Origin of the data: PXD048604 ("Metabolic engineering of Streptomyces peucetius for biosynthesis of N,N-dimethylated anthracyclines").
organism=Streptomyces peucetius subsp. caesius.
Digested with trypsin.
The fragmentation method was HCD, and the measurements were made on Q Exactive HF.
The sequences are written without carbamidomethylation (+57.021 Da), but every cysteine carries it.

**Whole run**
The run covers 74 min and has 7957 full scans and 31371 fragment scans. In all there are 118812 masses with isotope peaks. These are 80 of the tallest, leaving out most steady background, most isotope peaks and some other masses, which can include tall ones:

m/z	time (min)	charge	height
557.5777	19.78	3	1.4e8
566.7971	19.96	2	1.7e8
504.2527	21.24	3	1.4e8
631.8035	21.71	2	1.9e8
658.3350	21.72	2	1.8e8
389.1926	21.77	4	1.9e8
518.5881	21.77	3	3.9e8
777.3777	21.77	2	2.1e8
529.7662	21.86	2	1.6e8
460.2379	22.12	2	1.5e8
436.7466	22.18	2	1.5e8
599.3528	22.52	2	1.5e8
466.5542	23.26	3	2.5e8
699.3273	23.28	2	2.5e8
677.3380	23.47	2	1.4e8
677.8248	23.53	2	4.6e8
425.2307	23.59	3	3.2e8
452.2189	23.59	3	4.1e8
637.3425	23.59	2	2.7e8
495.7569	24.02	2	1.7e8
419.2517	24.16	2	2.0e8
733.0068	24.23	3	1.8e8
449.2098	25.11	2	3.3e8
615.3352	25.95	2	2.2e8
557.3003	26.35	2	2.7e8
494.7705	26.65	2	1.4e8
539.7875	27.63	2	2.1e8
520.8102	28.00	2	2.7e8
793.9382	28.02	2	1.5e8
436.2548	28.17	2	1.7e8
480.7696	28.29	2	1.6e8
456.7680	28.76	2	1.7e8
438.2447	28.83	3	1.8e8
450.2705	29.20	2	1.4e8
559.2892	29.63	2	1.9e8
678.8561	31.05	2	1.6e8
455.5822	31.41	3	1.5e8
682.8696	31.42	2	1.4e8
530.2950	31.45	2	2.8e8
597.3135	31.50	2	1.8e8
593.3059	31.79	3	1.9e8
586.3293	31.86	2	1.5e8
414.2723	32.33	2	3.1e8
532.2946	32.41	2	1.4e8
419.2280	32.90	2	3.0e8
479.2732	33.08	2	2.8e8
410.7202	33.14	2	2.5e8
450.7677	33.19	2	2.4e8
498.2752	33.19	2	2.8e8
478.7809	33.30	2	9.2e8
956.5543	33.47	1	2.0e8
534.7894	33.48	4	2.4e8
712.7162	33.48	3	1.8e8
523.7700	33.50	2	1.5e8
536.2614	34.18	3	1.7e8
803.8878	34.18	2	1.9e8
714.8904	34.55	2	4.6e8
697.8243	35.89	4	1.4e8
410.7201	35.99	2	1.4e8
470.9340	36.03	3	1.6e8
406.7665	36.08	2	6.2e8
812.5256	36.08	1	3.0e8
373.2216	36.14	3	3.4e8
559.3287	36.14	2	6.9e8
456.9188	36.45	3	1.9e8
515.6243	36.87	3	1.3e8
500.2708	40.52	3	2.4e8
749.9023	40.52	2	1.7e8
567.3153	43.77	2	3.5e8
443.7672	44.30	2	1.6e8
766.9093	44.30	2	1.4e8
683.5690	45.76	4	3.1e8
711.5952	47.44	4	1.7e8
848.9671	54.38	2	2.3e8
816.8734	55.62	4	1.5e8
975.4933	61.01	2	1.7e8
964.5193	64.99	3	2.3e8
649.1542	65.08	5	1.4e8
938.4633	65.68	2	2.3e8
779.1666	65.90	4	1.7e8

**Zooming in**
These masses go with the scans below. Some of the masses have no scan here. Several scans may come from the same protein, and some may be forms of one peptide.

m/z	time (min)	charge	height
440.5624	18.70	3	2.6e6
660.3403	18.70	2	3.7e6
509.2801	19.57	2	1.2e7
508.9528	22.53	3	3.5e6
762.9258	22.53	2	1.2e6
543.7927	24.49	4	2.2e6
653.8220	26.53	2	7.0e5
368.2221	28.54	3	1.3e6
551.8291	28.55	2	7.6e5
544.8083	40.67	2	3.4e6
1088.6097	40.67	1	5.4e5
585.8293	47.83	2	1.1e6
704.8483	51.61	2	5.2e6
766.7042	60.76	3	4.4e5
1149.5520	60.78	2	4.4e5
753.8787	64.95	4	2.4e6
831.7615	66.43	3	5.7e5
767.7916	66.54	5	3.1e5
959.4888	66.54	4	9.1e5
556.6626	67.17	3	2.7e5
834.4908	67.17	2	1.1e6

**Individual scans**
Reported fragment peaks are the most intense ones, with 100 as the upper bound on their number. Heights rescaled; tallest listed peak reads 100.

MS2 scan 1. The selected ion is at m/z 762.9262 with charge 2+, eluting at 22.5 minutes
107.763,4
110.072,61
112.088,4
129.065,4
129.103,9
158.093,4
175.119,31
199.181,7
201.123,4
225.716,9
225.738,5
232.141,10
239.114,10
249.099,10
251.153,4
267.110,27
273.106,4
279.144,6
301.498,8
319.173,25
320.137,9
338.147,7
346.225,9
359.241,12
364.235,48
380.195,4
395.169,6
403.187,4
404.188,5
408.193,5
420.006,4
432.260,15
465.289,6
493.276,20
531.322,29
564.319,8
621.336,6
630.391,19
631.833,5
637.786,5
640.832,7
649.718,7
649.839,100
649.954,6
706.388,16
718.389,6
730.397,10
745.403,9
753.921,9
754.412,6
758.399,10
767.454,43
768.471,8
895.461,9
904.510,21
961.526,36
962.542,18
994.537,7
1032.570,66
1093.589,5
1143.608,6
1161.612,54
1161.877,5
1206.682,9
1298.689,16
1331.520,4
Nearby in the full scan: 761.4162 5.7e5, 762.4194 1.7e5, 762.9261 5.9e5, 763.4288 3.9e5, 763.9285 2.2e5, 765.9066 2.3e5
Candidate sequences:
1) LLHEAGHHVVISGR, confident
Ions assigned: [(110.072, "imm H"), (112.088, "imm R-NH3"), (129.065, "AG internal"), (158.093, "y1-NH3+"), (175.119, "y1+"), (199.181, "a2+"), (201.123, "IS internal"), (232.141, "y2+"), (239.114, "HE-CO internal"), (249.099, "HE-H2O internal"), (267.110, "HE internal"), (319.173, "y3+"), (320.137, "HEA-H2O internal"), (338.147, "HEA internal"), (346.225, "b3-H2O+"), (364.235, "b3+"), (380.195, "LHE internal"), (395.169, "HEAG internal"), (403.187, "AGHH internal"), (432.260, "y4+"), (493.276, "b4+"), (531.322, "y5+"), (564.319, "b5+"), (621.336, "b6+"), (630.391, "y6+"), (640.832, "y12-H2O++"), (649.839, "y12++"), (706.388, "y13++"), (730.397, "a7+"), (753.921, "precursor-H2O++"), (754.412, "precursor-NH3++"), (758.399, "b7+"), (767.454, "y7+"), (895.461, "b8+"), (904.510, "y8+"), (961.526, "y9+"), (994.537, "b9+"), (1032.570, "y10+"), (1093.589, "b10+"), (1143.608, "y11-H2O+"), (1161.612, "y11+"), (1206.682, "b11+"), (1298.689, "y12+")]

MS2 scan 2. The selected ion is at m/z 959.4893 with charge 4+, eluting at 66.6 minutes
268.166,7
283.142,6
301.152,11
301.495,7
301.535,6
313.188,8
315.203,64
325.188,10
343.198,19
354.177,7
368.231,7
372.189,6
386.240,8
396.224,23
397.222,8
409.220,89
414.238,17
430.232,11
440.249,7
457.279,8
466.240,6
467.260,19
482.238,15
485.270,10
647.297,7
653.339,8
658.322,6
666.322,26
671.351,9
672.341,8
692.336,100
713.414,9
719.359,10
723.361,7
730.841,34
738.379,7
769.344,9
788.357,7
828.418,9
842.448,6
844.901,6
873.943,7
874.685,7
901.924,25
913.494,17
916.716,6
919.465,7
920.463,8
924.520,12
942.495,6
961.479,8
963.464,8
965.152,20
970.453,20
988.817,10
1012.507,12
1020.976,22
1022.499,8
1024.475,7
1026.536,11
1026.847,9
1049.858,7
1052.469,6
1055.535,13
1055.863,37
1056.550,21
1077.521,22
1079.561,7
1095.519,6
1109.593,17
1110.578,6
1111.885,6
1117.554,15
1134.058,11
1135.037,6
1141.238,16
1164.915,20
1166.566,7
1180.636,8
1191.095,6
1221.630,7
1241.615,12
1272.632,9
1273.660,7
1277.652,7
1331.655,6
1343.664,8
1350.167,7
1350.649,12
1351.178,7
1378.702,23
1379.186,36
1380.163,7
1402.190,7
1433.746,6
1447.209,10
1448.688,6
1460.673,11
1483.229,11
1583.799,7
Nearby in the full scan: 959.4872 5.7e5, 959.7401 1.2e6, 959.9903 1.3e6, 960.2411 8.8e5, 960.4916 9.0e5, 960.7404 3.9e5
Candidate sequences:
1) TAGIAAWSLAHGFATLLLTHNLDEPVGDRDPADSFR, confident
Ions assigned: [(313.188, "AGIA internal"), (315.203, "a4+"), (325.188, "b4-H2O+"), (343.198, "b4+"), (386.240, "a5+"), (396.224, "b5-H2O+"), (409.220, "y3+"), (414.238, "b5+"), (457.279, "a6+"), (466.240, "LTHN internal"), (467.260, "b6-H2O+"), (482.238, "y8++"), (485.270, "b6+"), (647.297, "y17+++"), (653.339, "b7-H2O+"), (666.322, "y12++"), (671.351, "b7+"), (692.336, "y6+"), (719.359, "b15-H2O++"), (730.841, "y13++"), (788.357, "y14++"), (844.901, "y15++"), (901.924, "y16++"), (919.465, "y25+++"), (942.495, "b10+"), (963.464, "y8+"), (965.152, "y26+++"), (970.453, "y17++"), (988.817, "y27+++"), (1020.976, "y18++"), (1026.536, "y28+++"), (1055.535, "y29+++"), (1055.863, "y29+++ isotope"), (1077.521, "y19++"), (1079.561, "b11+"), (1117.554, "y30+++"), (1134.058, "y20++"), (1141.238, "y31+++"), (1164.915, "y32+++"), (1221.630, "y34+++"), (1331.655, "y12+"), (1350.167, "y24++"), (1378.702, "y25++"), (1447.209, "y26++"), (1460.673, "y13+")]

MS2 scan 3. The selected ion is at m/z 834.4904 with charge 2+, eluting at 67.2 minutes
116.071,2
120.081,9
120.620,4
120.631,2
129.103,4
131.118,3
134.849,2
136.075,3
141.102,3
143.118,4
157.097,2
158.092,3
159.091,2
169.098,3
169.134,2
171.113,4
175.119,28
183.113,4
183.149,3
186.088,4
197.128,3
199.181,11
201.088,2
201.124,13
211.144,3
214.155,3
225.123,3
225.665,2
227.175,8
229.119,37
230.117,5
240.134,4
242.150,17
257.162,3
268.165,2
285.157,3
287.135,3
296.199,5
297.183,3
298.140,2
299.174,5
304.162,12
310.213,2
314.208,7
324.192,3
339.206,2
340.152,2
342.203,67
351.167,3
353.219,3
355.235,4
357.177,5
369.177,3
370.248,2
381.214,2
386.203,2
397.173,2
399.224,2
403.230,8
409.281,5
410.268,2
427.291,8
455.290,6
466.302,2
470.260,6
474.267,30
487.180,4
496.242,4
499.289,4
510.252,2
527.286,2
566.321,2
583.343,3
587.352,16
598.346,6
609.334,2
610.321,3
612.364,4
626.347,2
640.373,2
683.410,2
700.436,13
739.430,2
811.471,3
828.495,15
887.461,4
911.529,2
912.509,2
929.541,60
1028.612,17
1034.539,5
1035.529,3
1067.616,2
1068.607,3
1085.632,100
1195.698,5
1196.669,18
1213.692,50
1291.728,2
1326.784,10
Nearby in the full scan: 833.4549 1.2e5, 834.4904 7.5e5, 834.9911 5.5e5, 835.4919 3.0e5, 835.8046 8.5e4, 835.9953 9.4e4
Candidate sequences:
1) LDLLQGVTQLIAVER, confident
Ions assigned: [(129.103, "GV-CO internal"), (143.118, "AV-CO internal"), (157.097, "GV internal"), (158.092, "y1-NH3+"), (171.113, "AV internal"), (175.119, "y1+"), (186.088, "QG internal"), (199.181, "LL-CO internal"), (201.124, "a2+"), (214.155, "LQ-CO internal"), (227.175, "LL internal"), (229.119, "b2+"), (242.150, "LQ internal"), (285.157, "QGV internal"), (287.135, "y2-NH3+"), (299.174, "LQG internal"), (304.162, "y2+"), (314.208, "a3+"), (324.192, "b3-H2O+"), (342.203, "b3+"), (355.235, "LLQ internal"), (386.203, "y3-NH3+"), (403.230, "y3+"), (427.291, "a4+"), (455.290, "b4+"), (470.260, "DLLQ internal"), (474.267, "y4+"), (566.321, "b5-NH3+"), (583.343, "b5+"), (587.352, "y5+"), (598.346, "y11-H2O++"), (640.373, "b6+"), (683.410, "y6-NH3+"), (700.436, "y6+"), (739.430, "b7+"), (811.471, "y7-NH3+"), (828.495, "y7+"), (911.529, "y8-H2O+"), (912.509, "y8-NH3+"), (929.541, "y8+"), (1028.612, "y9+"), (1067.616, "y10-H2O+"), (1068.607, "y10-NH3+"), (1085.632, "y10+"), (1196.669, "y11-NH3+"), (1213.692, "y11+"), (1326.784, "y12+")]

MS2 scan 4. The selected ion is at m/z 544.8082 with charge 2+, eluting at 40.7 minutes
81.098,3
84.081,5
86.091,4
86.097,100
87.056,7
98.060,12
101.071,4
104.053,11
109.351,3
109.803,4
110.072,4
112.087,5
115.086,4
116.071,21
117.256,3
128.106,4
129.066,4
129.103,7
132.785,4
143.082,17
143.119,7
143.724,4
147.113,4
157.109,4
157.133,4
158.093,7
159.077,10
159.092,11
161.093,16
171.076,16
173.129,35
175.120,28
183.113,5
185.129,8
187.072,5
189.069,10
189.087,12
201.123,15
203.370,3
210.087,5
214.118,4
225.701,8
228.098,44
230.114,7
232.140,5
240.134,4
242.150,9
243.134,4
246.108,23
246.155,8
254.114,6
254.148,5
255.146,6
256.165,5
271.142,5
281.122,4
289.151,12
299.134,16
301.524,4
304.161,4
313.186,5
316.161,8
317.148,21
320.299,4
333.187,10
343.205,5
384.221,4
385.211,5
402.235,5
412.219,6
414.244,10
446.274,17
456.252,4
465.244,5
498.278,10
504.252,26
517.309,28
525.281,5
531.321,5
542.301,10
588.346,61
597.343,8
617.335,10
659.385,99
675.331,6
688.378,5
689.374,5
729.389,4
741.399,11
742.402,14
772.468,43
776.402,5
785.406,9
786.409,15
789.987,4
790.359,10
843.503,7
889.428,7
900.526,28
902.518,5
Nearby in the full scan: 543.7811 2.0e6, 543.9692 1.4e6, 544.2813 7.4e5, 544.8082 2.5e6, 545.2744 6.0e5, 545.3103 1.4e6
Candidate sequences:
1) STGALAAALTGR, confident
Ions assigned: [(86.097, "imm L/I"), (101.071, "GA-CO internal"), (112.087, "imm R-NH3"), (115.086, "AA-CO internal"), (129.066, "GA internal"), (143.082, "AA internal"), (157.109, "y1-H2O+"), (157.133, "AL-CO internal"), (158.093, "y1-NH3+"), (159.077, "TG internal"), (161.093, "a2+"), (171.076, "b2-H2O+"), (175.120, "y1+"), (185.129, "AL internal"), (189.087, "b2+"), (214.118, "AAA internal"), (228.098, "b3-H2O+"), (230.114, "TGA internal"), (232.140, "y2+"), (242.150, "GAL internal"), (246.108, "b3+"), (256.165, "ALA internal"), (289.151, "a4+"), (299.134, "b4-H2O+"), (313.186, "GALA internal"), (316.161, "y3-NH3+"), (317.148, "b4+"), (333.187, "y3+"), (412.219, "b5-H2O+"), (446.274, "y4+"), (517.309, "y5+"), (588.346, "y6+"), (659.385, "y7+"), (772.468, "y8+"), (843.503, "y9+"), (900.526, "y10+")]
Probable co-eluting peptide: RGGGGLVSGLSAIGSNAR, 3+, precursor 543.63. Ions: y2+ 246.155, b6+ 498.278, y5+ 504.252, b7+ 597.343, y6+ 617.335, y7+ 688.378, b9+ 741.399

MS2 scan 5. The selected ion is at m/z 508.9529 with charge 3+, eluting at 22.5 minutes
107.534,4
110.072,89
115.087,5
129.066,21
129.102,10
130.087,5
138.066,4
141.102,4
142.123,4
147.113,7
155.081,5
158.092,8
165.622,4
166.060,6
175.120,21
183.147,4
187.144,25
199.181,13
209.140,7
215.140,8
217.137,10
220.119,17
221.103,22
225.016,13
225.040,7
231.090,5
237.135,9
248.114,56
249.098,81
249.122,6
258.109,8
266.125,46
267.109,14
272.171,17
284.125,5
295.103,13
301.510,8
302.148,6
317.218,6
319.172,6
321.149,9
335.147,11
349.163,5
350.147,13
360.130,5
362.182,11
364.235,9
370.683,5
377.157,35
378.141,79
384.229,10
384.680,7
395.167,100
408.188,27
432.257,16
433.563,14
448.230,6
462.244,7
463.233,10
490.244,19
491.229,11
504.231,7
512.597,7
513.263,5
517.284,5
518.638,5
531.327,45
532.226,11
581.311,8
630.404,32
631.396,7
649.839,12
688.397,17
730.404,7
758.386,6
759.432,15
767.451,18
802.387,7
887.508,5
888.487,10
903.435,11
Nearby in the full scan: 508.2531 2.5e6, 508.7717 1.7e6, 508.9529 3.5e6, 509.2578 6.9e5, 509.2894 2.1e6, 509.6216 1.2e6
Same neutral mass as scan 1, at another charge and at about the same time. Shared peaks include scan 1's b3+, b7+, y1+, y3+, y4+, y5+, y7+ and y12++.
Candidate sequences:
1) LLHEAGHHVVISGR, confident
Ions assigned: [(110.072, "imm H"), (158.092, "y1-NH3+"), (175.120, "y1+"), (199.181, "a2+"), (258.109, "EAG internal"), (266.125, "AGH internal"), (302.148, "y3-NH3+"), (319.172, "y3+"), (364.235, "b3+"), (384.229, "y7++"), (395.167, "HEAG internal"), (432.257, "y4+"), (433.563, "y12+++"), (448.230, "b8++"), (531.327, "y5+"), (581.311, "y11++"), (649.839, "y12++"), (730.404, "a7+"), (758.386, "b7+"), (767.451, "y7+")]

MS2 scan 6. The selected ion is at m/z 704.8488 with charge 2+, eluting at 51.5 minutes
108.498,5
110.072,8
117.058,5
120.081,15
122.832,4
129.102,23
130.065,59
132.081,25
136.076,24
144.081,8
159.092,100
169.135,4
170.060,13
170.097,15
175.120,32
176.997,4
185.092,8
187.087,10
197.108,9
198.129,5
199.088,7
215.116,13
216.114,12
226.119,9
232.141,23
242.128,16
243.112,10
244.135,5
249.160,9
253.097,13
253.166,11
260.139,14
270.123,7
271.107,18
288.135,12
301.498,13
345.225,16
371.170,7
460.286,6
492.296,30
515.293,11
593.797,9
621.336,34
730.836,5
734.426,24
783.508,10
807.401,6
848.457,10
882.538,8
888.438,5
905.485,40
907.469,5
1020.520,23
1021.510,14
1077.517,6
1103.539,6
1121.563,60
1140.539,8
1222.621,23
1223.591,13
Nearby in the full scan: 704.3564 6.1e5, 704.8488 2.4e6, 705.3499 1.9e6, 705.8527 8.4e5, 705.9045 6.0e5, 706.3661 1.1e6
Candidate sequences:
1) WTTDGNLEFLGR, confident
Ions assigned: [(120.081, "imm F"), (159.092, "imm W"), (175.120, "y1+"), (215.116, "y2-NH3+"), (232.141, "y2+"), (260.139, "a2+"), (270.123, "b2-H2O+"), (288.135, "b2+"), (345.225, "y3+"), (371.170, "b3-H2O+"), (492.296, "y4+"), (621.336, "y5+"), (734.426, "y6+"), (848.457, "y7+"), (905.485, "y8+"), (1020.520, "y9+"), (1103.539, "y10-H2O+"), (1121.563, "y10+"), (1222.621, "y11+")]

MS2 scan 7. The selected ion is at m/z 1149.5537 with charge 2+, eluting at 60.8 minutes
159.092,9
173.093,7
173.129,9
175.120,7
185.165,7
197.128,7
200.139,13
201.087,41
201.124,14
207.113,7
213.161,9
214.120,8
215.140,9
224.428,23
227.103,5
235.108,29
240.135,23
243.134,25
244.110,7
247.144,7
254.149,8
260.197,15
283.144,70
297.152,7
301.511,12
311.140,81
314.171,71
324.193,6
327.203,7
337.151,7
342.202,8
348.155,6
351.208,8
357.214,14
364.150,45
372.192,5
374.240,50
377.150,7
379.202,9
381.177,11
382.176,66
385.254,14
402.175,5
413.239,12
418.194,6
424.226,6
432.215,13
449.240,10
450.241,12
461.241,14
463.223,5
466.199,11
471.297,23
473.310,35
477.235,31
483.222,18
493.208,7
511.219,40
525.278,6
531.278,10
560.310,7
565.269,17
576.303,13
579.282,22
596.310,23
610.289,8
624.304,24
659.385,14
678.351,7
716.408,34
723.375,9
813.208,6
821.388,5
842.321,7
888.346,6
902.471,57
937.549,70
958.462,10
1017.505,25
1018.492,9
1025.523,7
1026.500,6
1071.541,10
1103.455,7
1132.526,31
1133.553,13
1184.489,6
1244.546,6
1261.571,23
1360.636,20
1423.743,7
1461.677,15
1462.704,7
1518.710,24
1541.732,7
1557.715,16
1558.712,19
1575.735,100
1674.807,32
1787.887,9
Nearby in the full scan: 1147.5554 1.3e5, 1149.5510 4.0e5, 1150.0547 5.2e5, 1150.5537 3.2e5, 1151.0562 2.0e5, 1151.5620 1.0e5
Candidate sequences:
1) FYAELVGGTVEDDGEGWVNLK, confident
Ions assigned: [(159.092, "imm W"), (173.093, "AE-CO internal"), (173.129, "TV-CO internal"), (185.165, "LV-CO internal"), (201.087, "AE internal"), (201.124, "TV internal"), (207.113, "YA-CO internal"), (213.161, "LV internal"), (214.120, "VN internal"), (215.140, "EL-CO internal"), (235.108, "YA internal"), (243.134, "EL internal"), (244.110, "GW internal"), (260.197, "y2+"), (283.144, "a2+"), (311.140, "b2+"), (314.171, "AEL internal"), (324.193, "ELV-H2O internal"), (327.203, "VNL internal"), (342.202, "ELV internal"), (357.214, "y3-NH3+"), (364.150, "YAE internal"), (374.240, "y3+"), (382.176, "b3+"), (413.239, "AELV internal"), (473.310, "y4+"), (477.235, "YAEL internal"), (483.222, "a4+"), (493.208, "b4-H2O+"), (511.219, "b4+"), (596.310, "a5+"), (624.304, "b5+"), (659.385, "y5+"), (716.408, "y6+"), (723.375, "b6+"), (902.471, "y8+"), (1017.505, "y9+"), (1132.526, "y10+"), (1244.546, "y11-NH3+"), (1261.571, "y11+"), (1360.636, "y12+"), (1461.677, "y13+"), (1518.710, "y14+"), (1557.715, "y15-H2O+"), (1558.712, "y15-NH3+"), (1575.735, "y15+"), (1674.807, "y16+"), (1787.887, "y17+")]

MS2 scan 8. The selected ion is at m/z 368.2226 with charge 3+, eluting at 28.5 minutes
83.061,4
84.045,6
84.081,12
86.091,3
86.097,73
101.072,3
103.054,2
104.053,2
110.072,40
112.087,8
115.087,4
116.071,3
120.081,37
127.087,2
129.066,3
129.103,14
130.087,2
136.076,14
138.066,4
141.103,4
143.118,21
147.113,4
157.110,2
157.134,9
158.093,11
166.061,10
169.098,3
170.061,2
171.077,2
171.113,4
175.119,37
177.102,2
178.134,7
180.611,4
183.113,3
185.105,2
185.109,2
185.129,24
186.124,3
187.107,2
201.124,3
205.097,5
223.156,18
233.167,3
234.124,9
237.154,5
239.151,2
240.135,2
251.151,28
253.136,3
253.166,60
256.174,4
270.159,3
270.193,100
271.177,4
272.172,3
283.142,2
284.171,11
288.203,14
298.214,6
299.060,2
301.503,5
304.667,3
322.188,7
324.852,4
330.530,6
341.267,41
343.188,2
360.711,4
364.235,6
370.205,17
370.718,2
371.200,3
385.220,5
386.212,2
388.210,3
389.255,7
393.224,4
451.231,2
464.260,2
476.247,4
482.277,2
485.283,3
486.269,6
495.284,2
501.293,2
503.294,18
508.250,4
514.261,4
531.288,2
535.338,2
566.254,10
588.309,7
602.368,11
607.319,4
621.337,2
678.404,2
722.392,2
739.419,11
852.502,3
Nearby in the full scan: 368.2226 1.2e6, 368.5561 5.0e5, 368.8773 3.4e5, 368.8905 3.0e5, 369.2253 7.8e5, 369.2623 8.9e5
Candidate sequences:
1) LHLHVNTLR, confident
Ions assigned: [(86.097, "imm L/I"), (110.072, "imm H"), (112.087, "imm R-NH3"), (157.110, "y1-H2O+"), (158.093, "y1-NH3+"), (175.119, "y1+"), (186.124, "y3-H2O++"), (223.156, "a2+"), (251.151, "b2+"), (270.193, "y2-H2O+"), (271.177, "y2-NH3+"), (288.203, "y2+"), (330.530, "y8+++"), (364.235, "b3+"), (388.210, "HLH internal"), (389.255, "y3+"), (464.260, "LHVN internal"), (485.283, "y4-H2O+"), (486.269, "y4-NH3+"), (495.284, "y8++"), (501.293, "b4+"), (503.294, "y4+"), (602.368, "y5+"), (722.392, "y6-NH3+"), (739.419, "y6+"), (852.502, "y7+")]

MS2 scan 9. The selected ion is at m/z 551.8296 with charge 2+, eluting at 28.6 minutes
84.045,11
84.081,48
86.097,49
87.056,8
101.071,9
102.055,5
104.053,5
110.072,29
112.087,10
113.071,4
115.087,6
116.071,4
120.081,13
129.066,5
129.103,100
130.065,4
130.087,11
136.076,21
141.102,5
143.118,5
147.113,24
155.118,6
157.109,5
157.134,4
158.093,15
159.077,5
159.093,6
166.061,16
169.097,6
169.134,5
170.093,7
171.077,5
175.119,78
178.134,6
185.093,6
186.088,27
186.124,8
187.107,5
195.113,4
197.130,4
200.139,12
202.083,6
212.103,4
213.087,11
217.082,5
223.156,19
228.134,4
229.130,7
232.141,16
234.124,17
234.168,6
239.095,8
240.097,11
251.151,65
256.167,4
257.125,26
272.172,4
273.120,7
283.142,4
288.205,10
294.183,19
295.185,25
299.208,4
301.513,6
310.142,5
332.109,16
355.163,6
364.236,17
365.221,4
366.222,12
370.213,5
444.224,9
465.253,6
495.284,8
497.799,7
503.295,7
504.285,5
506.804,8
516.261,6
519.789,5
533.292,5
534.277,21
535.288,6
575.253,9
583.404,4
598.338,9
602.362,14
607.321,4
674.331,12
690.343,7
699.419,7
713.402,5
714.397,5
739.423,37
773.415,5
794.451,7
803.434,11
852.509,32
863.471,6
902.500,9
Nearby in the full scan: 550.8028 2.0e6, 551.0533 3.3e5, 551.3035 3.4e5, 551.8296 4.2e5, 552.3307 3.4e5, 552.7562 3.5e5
Same neutral mass as scan 8, in a different charge state and at about the same time. Recurring here: scan 8's b3+, y1+, y2+, y4+, y5+, y6+, y7+ and y8++.
Candidate sequences:
1) LHLHVNTLR, confident
Ions assigned: [(86.097, "imm L/I"), (87.056, "imm N"), (110.072, "imm H"), (112.087, "imm R-NH3"), (157.109, "y1-H2O+"), (158.093, "y1-NH3+"), (175.119, "y1+"), (223.156, "a2+"), (251.151, "b2+"), (288.205, "y2+"), (364.236, "b3+"), (370.213, "y6++"), (495.284, "y8++"), (503.295, "y4+"), (602.362, "y5+"), (714.397, "b6+"), (739.423, "y6+"), (852.509, "y7+")]

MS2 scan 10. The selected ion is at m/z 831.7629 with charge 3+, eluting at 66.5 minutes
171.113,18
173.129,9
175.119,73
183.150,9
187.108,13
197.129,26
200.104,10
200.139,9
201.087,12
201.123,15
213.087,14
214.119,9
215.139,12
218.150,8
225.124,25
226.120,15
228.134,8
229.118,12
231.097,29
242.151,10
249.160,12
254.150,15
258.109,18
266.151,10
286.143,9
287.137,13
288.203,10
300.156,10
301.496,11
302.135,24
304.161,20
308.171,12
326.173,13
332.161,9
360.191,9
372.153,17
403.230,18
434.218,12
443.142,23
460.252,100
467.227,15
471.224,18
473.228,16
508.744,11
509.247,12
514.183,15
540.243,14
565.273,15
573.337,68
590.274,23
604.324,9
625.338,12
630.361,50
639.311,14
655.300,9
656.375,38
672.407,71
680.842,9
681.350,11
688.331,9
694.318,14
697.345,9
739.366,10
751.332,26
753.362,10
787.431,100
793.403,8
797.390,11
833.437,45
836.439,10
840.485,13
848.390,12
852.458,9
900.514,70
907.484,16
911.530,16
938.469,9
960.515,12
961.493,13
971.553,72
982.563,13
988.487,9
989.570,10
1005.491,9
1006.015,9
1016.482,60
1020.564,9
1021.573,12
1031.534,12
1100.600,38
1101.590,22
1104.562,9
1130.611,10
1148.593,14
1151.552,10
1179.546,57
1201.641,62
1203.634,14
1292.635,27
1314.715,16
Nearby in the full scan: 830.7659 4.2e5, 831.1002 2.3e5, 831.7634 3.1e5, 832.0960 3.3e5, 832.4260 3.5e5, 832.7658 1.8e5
Candidate sequences:
1) VAHAGEEGPPAYITEALDVLGVER, confident
Ions assigned: [(171.113, "b2+"), (175.119, "y1+"), (197.129, "IT-H2O internal"), (201.087, "EA internal"), (201.123, "LD-CO internal"), (213.087, "TE-H2O internal"), (215.139, "IT internal"), (229.118, "LD internal"), (231.097, "TE internal"), (258.109, "AGE internal"), (266.151, "PPA internal"), (287.137, "y2-NH3+"), (300.156, "ALD internal"), (302.135, "TEA internal"), (304.161, "y2+"), (308.171, "b3+"), (332.161, "PAY internal"), (403.230, "y3+"), (460.252, "y4+"), (473.228, "b10++"), (508.744, "b11++"), (509.247, "b11++ isotope"), (565.273, "b6+"), (573.337, "y5+"), (590.274, "b12++"), (672.407, "y6+"), (688.331, "b14-H2O++"), (694.318, "b7+"), (697.345, "b14++"), (751.332, "b8+"), (787.431, "y7+"), (797.390, "b16++"), (848.390, "b9+"), (900.514, "y8+"), (971.553, "y9+"), (988.487, "a11+"), (1016.482, "b11+"), (1100.600, "y10+"), (1151.552, "a12+"), (1179.546, "b12+"), (1201.641, "y11+"), (1292.635, "b13+"), (1314.715, "y12+")]

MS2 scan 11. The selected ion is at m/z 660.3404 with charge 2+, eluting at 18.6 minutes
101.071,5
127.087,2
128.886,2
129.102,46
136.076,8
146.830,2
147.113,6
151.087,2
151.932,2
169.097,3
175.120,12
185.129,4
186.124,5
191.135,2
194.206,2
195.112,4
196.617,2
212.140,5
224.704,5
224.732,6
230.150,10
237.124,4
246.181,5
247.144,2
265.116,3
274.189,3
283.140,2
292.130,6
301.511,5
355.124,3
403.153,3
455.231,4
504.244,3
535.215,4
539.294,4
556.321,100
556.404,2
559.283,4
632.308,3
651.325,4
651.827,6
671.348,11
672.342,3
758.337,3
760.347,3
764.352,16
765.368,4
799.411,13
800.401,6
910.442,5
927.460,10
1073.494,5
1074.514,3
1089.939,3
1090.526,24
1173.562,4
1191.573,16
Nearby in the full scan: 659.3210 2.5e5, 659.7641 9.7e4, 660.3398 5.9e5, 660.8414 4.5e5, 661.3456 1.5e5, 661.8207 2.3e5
Candidate sequences:
1) KTYQQDPANVR, confident
Ions assigned: [(101.071, "imm Q"), (136.076, "imm Y"), (169.097, "PA internal"), (175.120, "y1+"), (212.140, "b2-H2O+"), (230.150, "b2+"), (237.124, "TY-CO internal"), (265.116, "TY internal"), (274.189, "y2+"), (283.140, "PAN internal"), (292.130, "YQ internal"), (455.231, "y8-H2O++"), (504.244, "b4-NH3+"), (535.215, "YQQD internal"), (539.294, "y5-NH3+"), (556.321, "y5+"), (632.308, "b5-NH3+"), (651.325, "precursor-H2O++"), (651.827, "precursor-NH3++"), (671.348, "y6+"), (764.352, "b6+"), (799.411, "y7+"), (910.442, "y8-NH3+"), (927.460, "y8+"), (1073.494, "y9-NH3+"), (1090.526, "y9+"), (1173.562, "y10-H2O+"), (1191.573, "y10+")]

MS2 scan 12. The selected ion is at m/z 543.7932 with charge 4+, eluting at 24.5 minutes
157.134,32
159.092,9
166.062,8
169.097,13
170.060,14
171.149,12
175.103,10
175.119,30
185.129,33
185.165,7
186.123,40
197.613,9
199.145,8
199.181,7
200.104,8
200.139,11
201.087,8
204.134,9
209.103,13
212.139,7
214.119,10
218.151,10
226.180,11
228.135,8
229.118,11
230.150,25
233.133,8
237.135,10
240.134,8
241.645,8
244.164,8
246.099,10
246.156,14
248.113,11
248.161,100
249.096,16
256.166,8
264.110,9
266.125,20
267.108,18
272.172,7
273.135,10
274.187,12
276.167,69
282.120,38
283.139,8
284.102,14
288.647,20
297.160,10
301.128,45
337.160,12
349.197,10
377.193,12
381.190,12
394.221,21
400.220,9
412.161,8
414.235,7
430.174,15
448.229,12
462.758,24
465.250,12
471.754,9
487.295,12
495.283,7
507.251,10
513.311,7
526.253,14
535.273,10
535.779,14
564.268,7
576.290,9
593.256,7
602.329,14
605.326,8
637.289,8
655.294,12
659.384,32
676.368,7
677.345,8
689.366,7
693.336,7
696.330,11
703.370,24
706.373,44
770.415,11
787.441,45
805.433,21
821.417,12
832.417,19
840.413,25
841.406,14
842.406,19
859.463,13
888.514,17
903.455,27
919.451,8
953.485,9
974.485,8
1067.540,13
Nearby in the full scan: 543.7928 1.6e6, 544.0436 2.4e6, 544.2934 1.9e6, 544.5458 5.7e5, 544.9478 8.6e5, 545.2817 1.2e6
Candidate sequences: no reliable match

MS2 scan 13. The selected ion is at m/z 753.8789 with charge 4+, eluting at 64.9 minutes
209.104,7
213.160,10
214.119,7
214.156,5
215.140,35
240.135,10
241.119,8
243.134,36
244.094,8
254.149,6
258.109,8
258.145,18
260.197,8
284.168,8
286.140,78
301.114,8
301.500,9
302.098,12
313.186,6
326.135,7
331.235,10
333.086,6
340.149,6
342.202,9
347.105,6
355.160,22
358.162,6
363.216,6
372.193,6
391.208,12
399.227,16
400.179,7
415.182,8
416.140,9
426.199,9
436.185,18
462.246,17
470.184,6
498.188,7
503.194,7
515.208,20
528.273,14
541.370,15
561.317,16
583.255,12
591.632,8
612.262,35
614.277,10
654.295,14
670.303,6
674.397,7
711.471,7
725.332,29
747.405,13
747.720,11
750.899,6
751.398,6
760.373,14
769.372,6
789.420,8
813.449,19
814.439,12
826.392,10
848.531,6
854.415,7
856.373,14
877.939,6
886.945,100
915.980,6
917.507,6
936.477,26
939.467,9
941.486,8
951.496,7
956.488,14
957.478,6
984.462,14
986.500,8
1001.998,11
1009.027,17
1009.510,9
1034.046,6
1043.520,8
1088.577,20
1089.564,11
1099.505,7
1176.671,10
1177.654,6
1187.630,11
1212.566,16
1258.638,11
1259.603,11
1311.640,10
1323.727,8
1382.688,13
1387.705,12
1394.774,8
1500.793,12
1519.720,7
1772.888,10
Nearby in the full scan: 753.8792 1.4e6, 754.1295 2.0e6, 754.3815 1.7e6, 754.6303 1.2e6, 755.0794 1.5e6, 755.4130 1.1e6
Candidate sequences: none found

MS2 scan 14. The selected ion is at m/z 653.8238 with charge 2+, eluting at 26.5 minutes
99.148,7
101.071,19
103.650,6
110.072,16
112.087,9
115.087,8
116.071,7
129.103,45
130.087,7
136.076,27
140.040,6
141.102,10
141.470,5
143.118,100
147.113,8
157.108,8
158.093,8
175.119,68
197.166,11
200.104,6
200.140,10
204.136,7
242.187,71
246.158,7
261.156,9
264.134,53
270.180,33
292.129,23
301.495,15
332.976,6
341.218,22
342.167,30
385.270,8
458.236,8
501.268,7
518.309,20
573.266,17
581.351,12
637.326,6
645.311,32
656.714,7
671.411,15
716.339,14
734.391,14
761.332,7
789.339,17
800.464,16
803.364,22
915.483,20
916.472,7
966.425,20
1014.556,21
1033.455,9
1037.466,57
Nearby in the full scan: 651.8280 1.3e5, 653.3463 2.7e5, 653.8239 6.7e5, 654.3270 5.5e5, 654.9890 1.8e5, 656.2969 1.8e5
Candidate sequences:
1) RTAEDSEPFVR, confident
Ions assigned: [(112.087, "imm R-NH3"), (157.108, "y1-H2O+"), (158.093, "y1-NH3+"), (175.119, "y1+"), (458.236, "b4+"), (518.309, "y4+"), (573.266, "b5+"), (645.311, "precursor-NH3++"), (734.391, "y6+"), (789.339, "b7+"), (1033.455, "b9+")]

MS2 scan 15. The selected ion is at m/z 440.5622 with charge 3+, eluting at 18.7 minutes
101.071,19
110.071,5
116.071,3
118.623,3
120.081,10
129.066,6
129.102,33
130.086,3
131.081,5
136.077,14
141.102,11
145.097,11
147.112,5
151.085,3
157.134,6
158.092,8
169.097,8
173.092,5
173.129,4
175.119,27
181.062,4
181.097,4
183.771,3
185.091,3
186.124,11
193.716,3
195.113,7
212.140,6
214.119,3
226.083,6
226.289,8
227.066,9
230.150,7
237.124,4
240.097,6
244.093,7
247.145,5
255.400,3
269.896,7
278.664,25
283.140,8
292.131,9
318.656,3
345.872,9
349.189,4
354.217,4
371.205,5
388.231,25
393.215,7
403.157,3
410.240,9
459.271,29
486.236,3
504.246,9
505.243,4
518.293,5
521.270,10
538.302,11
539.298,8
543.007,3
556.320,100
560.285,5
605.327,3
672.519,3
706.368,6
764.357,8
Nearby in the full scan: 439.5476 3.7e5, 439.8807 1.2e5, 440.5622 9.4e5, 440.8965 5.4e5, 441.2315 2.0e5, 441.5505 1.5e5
The same neutral mass as scan 11, at another charge and at about the same time. Recurring here: that scan's b2+, b6+, y1+ and y5+.
Candidate sequences:
1) KTYQQDPANVR, confident
Ions assigned: [(101.071, "imm Q"), (136.077, "imm Y"), (141.102, "PA-CO internal"), (158.092, "y1-NH3+"), (169.097, "PA internal"), (175.119, "y1+"), (186.124, "NV-CO internal"), (212.140, "b2-H2O+"), (214.119, "NV internal"), (230.150, "b2+"), (244.093, "QD internal"), (278.664, "y5++"), (283.140, "PAN internal"), (292.131, "YQ internal"), (371.205, "y3-NH3+"), (388.231, "y3+"), (393.215, "b3+"), (459.271, "y4+"), (504.246, "b4-NH3+"), (521.270, "b4+"), (539.298, "y5-NH3+"), (556.320, "y5+"), (764.357, "b6+")]

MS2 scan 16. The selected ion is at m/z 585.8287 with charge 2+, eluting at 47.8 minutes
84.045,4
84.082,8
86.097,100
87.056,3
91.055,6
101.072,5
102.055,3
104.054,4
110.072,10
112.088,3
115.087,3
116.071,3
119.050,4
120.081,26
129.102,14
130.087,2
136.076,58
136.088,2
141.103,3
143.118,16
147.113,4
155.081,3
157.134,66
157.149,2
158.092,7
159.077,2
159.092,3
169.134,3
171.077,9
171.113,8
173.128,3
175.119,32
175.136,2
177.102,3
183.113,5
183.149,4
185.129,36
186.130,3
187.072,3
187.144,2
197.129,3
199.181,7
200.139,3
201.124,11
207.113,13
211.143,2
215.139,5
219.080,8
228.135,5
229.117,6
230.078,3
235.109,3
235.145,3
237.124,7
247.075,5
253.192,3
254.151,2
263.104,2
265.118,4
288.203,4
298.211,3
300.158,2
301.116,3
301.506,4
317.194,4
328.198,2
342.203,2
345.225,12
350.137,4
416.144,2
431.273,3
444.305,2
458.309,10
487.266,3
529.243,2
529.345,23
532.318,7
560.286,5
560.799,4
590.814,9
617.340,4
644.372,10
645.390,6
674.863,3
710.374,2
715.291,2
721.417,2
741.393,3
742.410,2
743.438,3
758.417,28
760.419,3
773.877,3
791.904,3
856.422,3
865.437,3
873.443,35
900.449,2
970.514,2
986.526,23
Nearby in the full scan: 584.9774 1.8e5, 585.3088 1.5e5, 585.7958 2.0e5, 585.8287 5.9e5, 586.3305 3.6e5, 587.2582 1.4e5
Candidate sequences:
1) ALLDNDALGLR, confident
Ions assigned: [(86.097, "imm L/I"), (87.056, "imm N"), (112.088, "imm R-NH3"), (143.118, "LG-CO internal"), (157.134, "a2+"), (158.092, "y1-NH3+"), (159.077, "DA-CO internal"), (171.113, "LG internal"), (175.119, "y1+"), (185.129, "b2+"), (186.130, "b2+ isotope"), (187.072, "DA internal"), (201.124, "LD-CO internal"), (229.117, "LD internal"), (230.078, "DN internal"), (288.203, "y2+"), (298.211, "b3+"), (300.158, "DAL internal"), (301.116, "NDA internal"), (328.198, "y3-NH3+"), (342.203, "LLD internal"), (345.225, "y3+"), (416.144, "DNDA internal"), (458.309, "y4+"), (529.345, "y5+"), (644.372, "y6+"), (741.393, "y7-NH3+"), (758.417, "y7+"), (856.422, "y8-NH3+"), (865.437, "b9-H2O+"), (873.443, "y8+"), (986.526, "y9+")]

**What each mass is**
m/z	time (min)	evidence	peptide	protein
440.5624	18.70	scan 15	KTYQQDPANVR	-
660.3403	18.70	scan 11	KTYQQDPANVR	-
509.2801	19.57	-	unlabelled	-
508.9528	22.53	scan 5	LLHEAGHHVVISGR	-
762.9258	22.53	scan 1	LLHEAGHHVVISGR	-
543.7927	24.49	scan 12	unlabelled	-
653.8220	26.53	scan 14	RTAEDSEPFVR	PucR family transcriptional regulator ligand-binding domain-containing protein (A0ABY6II75)
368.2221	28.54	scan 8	LHLHVNTLR	PucR family transcriptional regulator ligand-binding domain-containing protein (A0ABY6II75)
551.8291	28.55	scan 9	LHLHVNTLR	PucR family transcriptional regulator ligand-binding domain-containing protein (A0ABY6II75)
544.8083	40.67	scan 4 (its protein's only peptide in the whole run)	STGALAAALTGR	Pyridoxal 5'-phosphate synthase (A0ABY6I7Q3) (rests on one peptide)
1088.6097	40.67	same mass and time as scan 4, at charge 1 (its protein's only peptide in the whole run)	STGALAAALTGR	Pyridoxal 5'-phosphate synthase (A0ABY6I7Q3) (rests on one peptide)
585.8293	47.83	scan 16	ALLDNDALGLR	PucR family transcriptional regulator ligand-binding domain-containing protein (A0ABY6II75)
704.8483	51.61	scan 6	WTTDGNLEFLGR	-
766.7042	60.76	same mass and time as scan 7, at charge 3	FYAELVGGTVEDDGEGWVNLK	-
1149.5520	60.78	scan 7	FYAELVGGTVEDDGEGWVNLK	-
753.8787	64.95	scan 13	unlabelled	-
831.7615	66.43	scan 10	VAHAGEEGPPAYITEALDVLGVER	-
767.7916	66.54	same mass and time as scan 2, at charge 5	TAGIAAWSLAHGFATLLLTHNLDEPVGDRDPADSFR	-
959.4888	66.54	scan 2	TAGIAAWSLAHGFATLLLTHNLDEPVGDRDPADSFR	-
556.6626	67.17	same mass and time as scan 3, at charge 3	LDLLQGVTQLIAVER	PucR family transcriptional regulator ligand-binding domain-containing protein (A0ABY6II75)
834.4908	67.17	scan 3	LDLLQGVTQLIAVER	PucR family transcriptional regulator ligand-binding domain-containing protein (A0ABY6II75)

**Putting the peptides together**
- Scans 3, 8, 9, 14 and 16: 4 peptides of PucR family transcriptional regulator ligand-binding domain-containing protein (OGH68_29870, A0ABY6II75). These scans cover residues 5-15, 56-66, 258-272 and 524-532 of its 562 residues.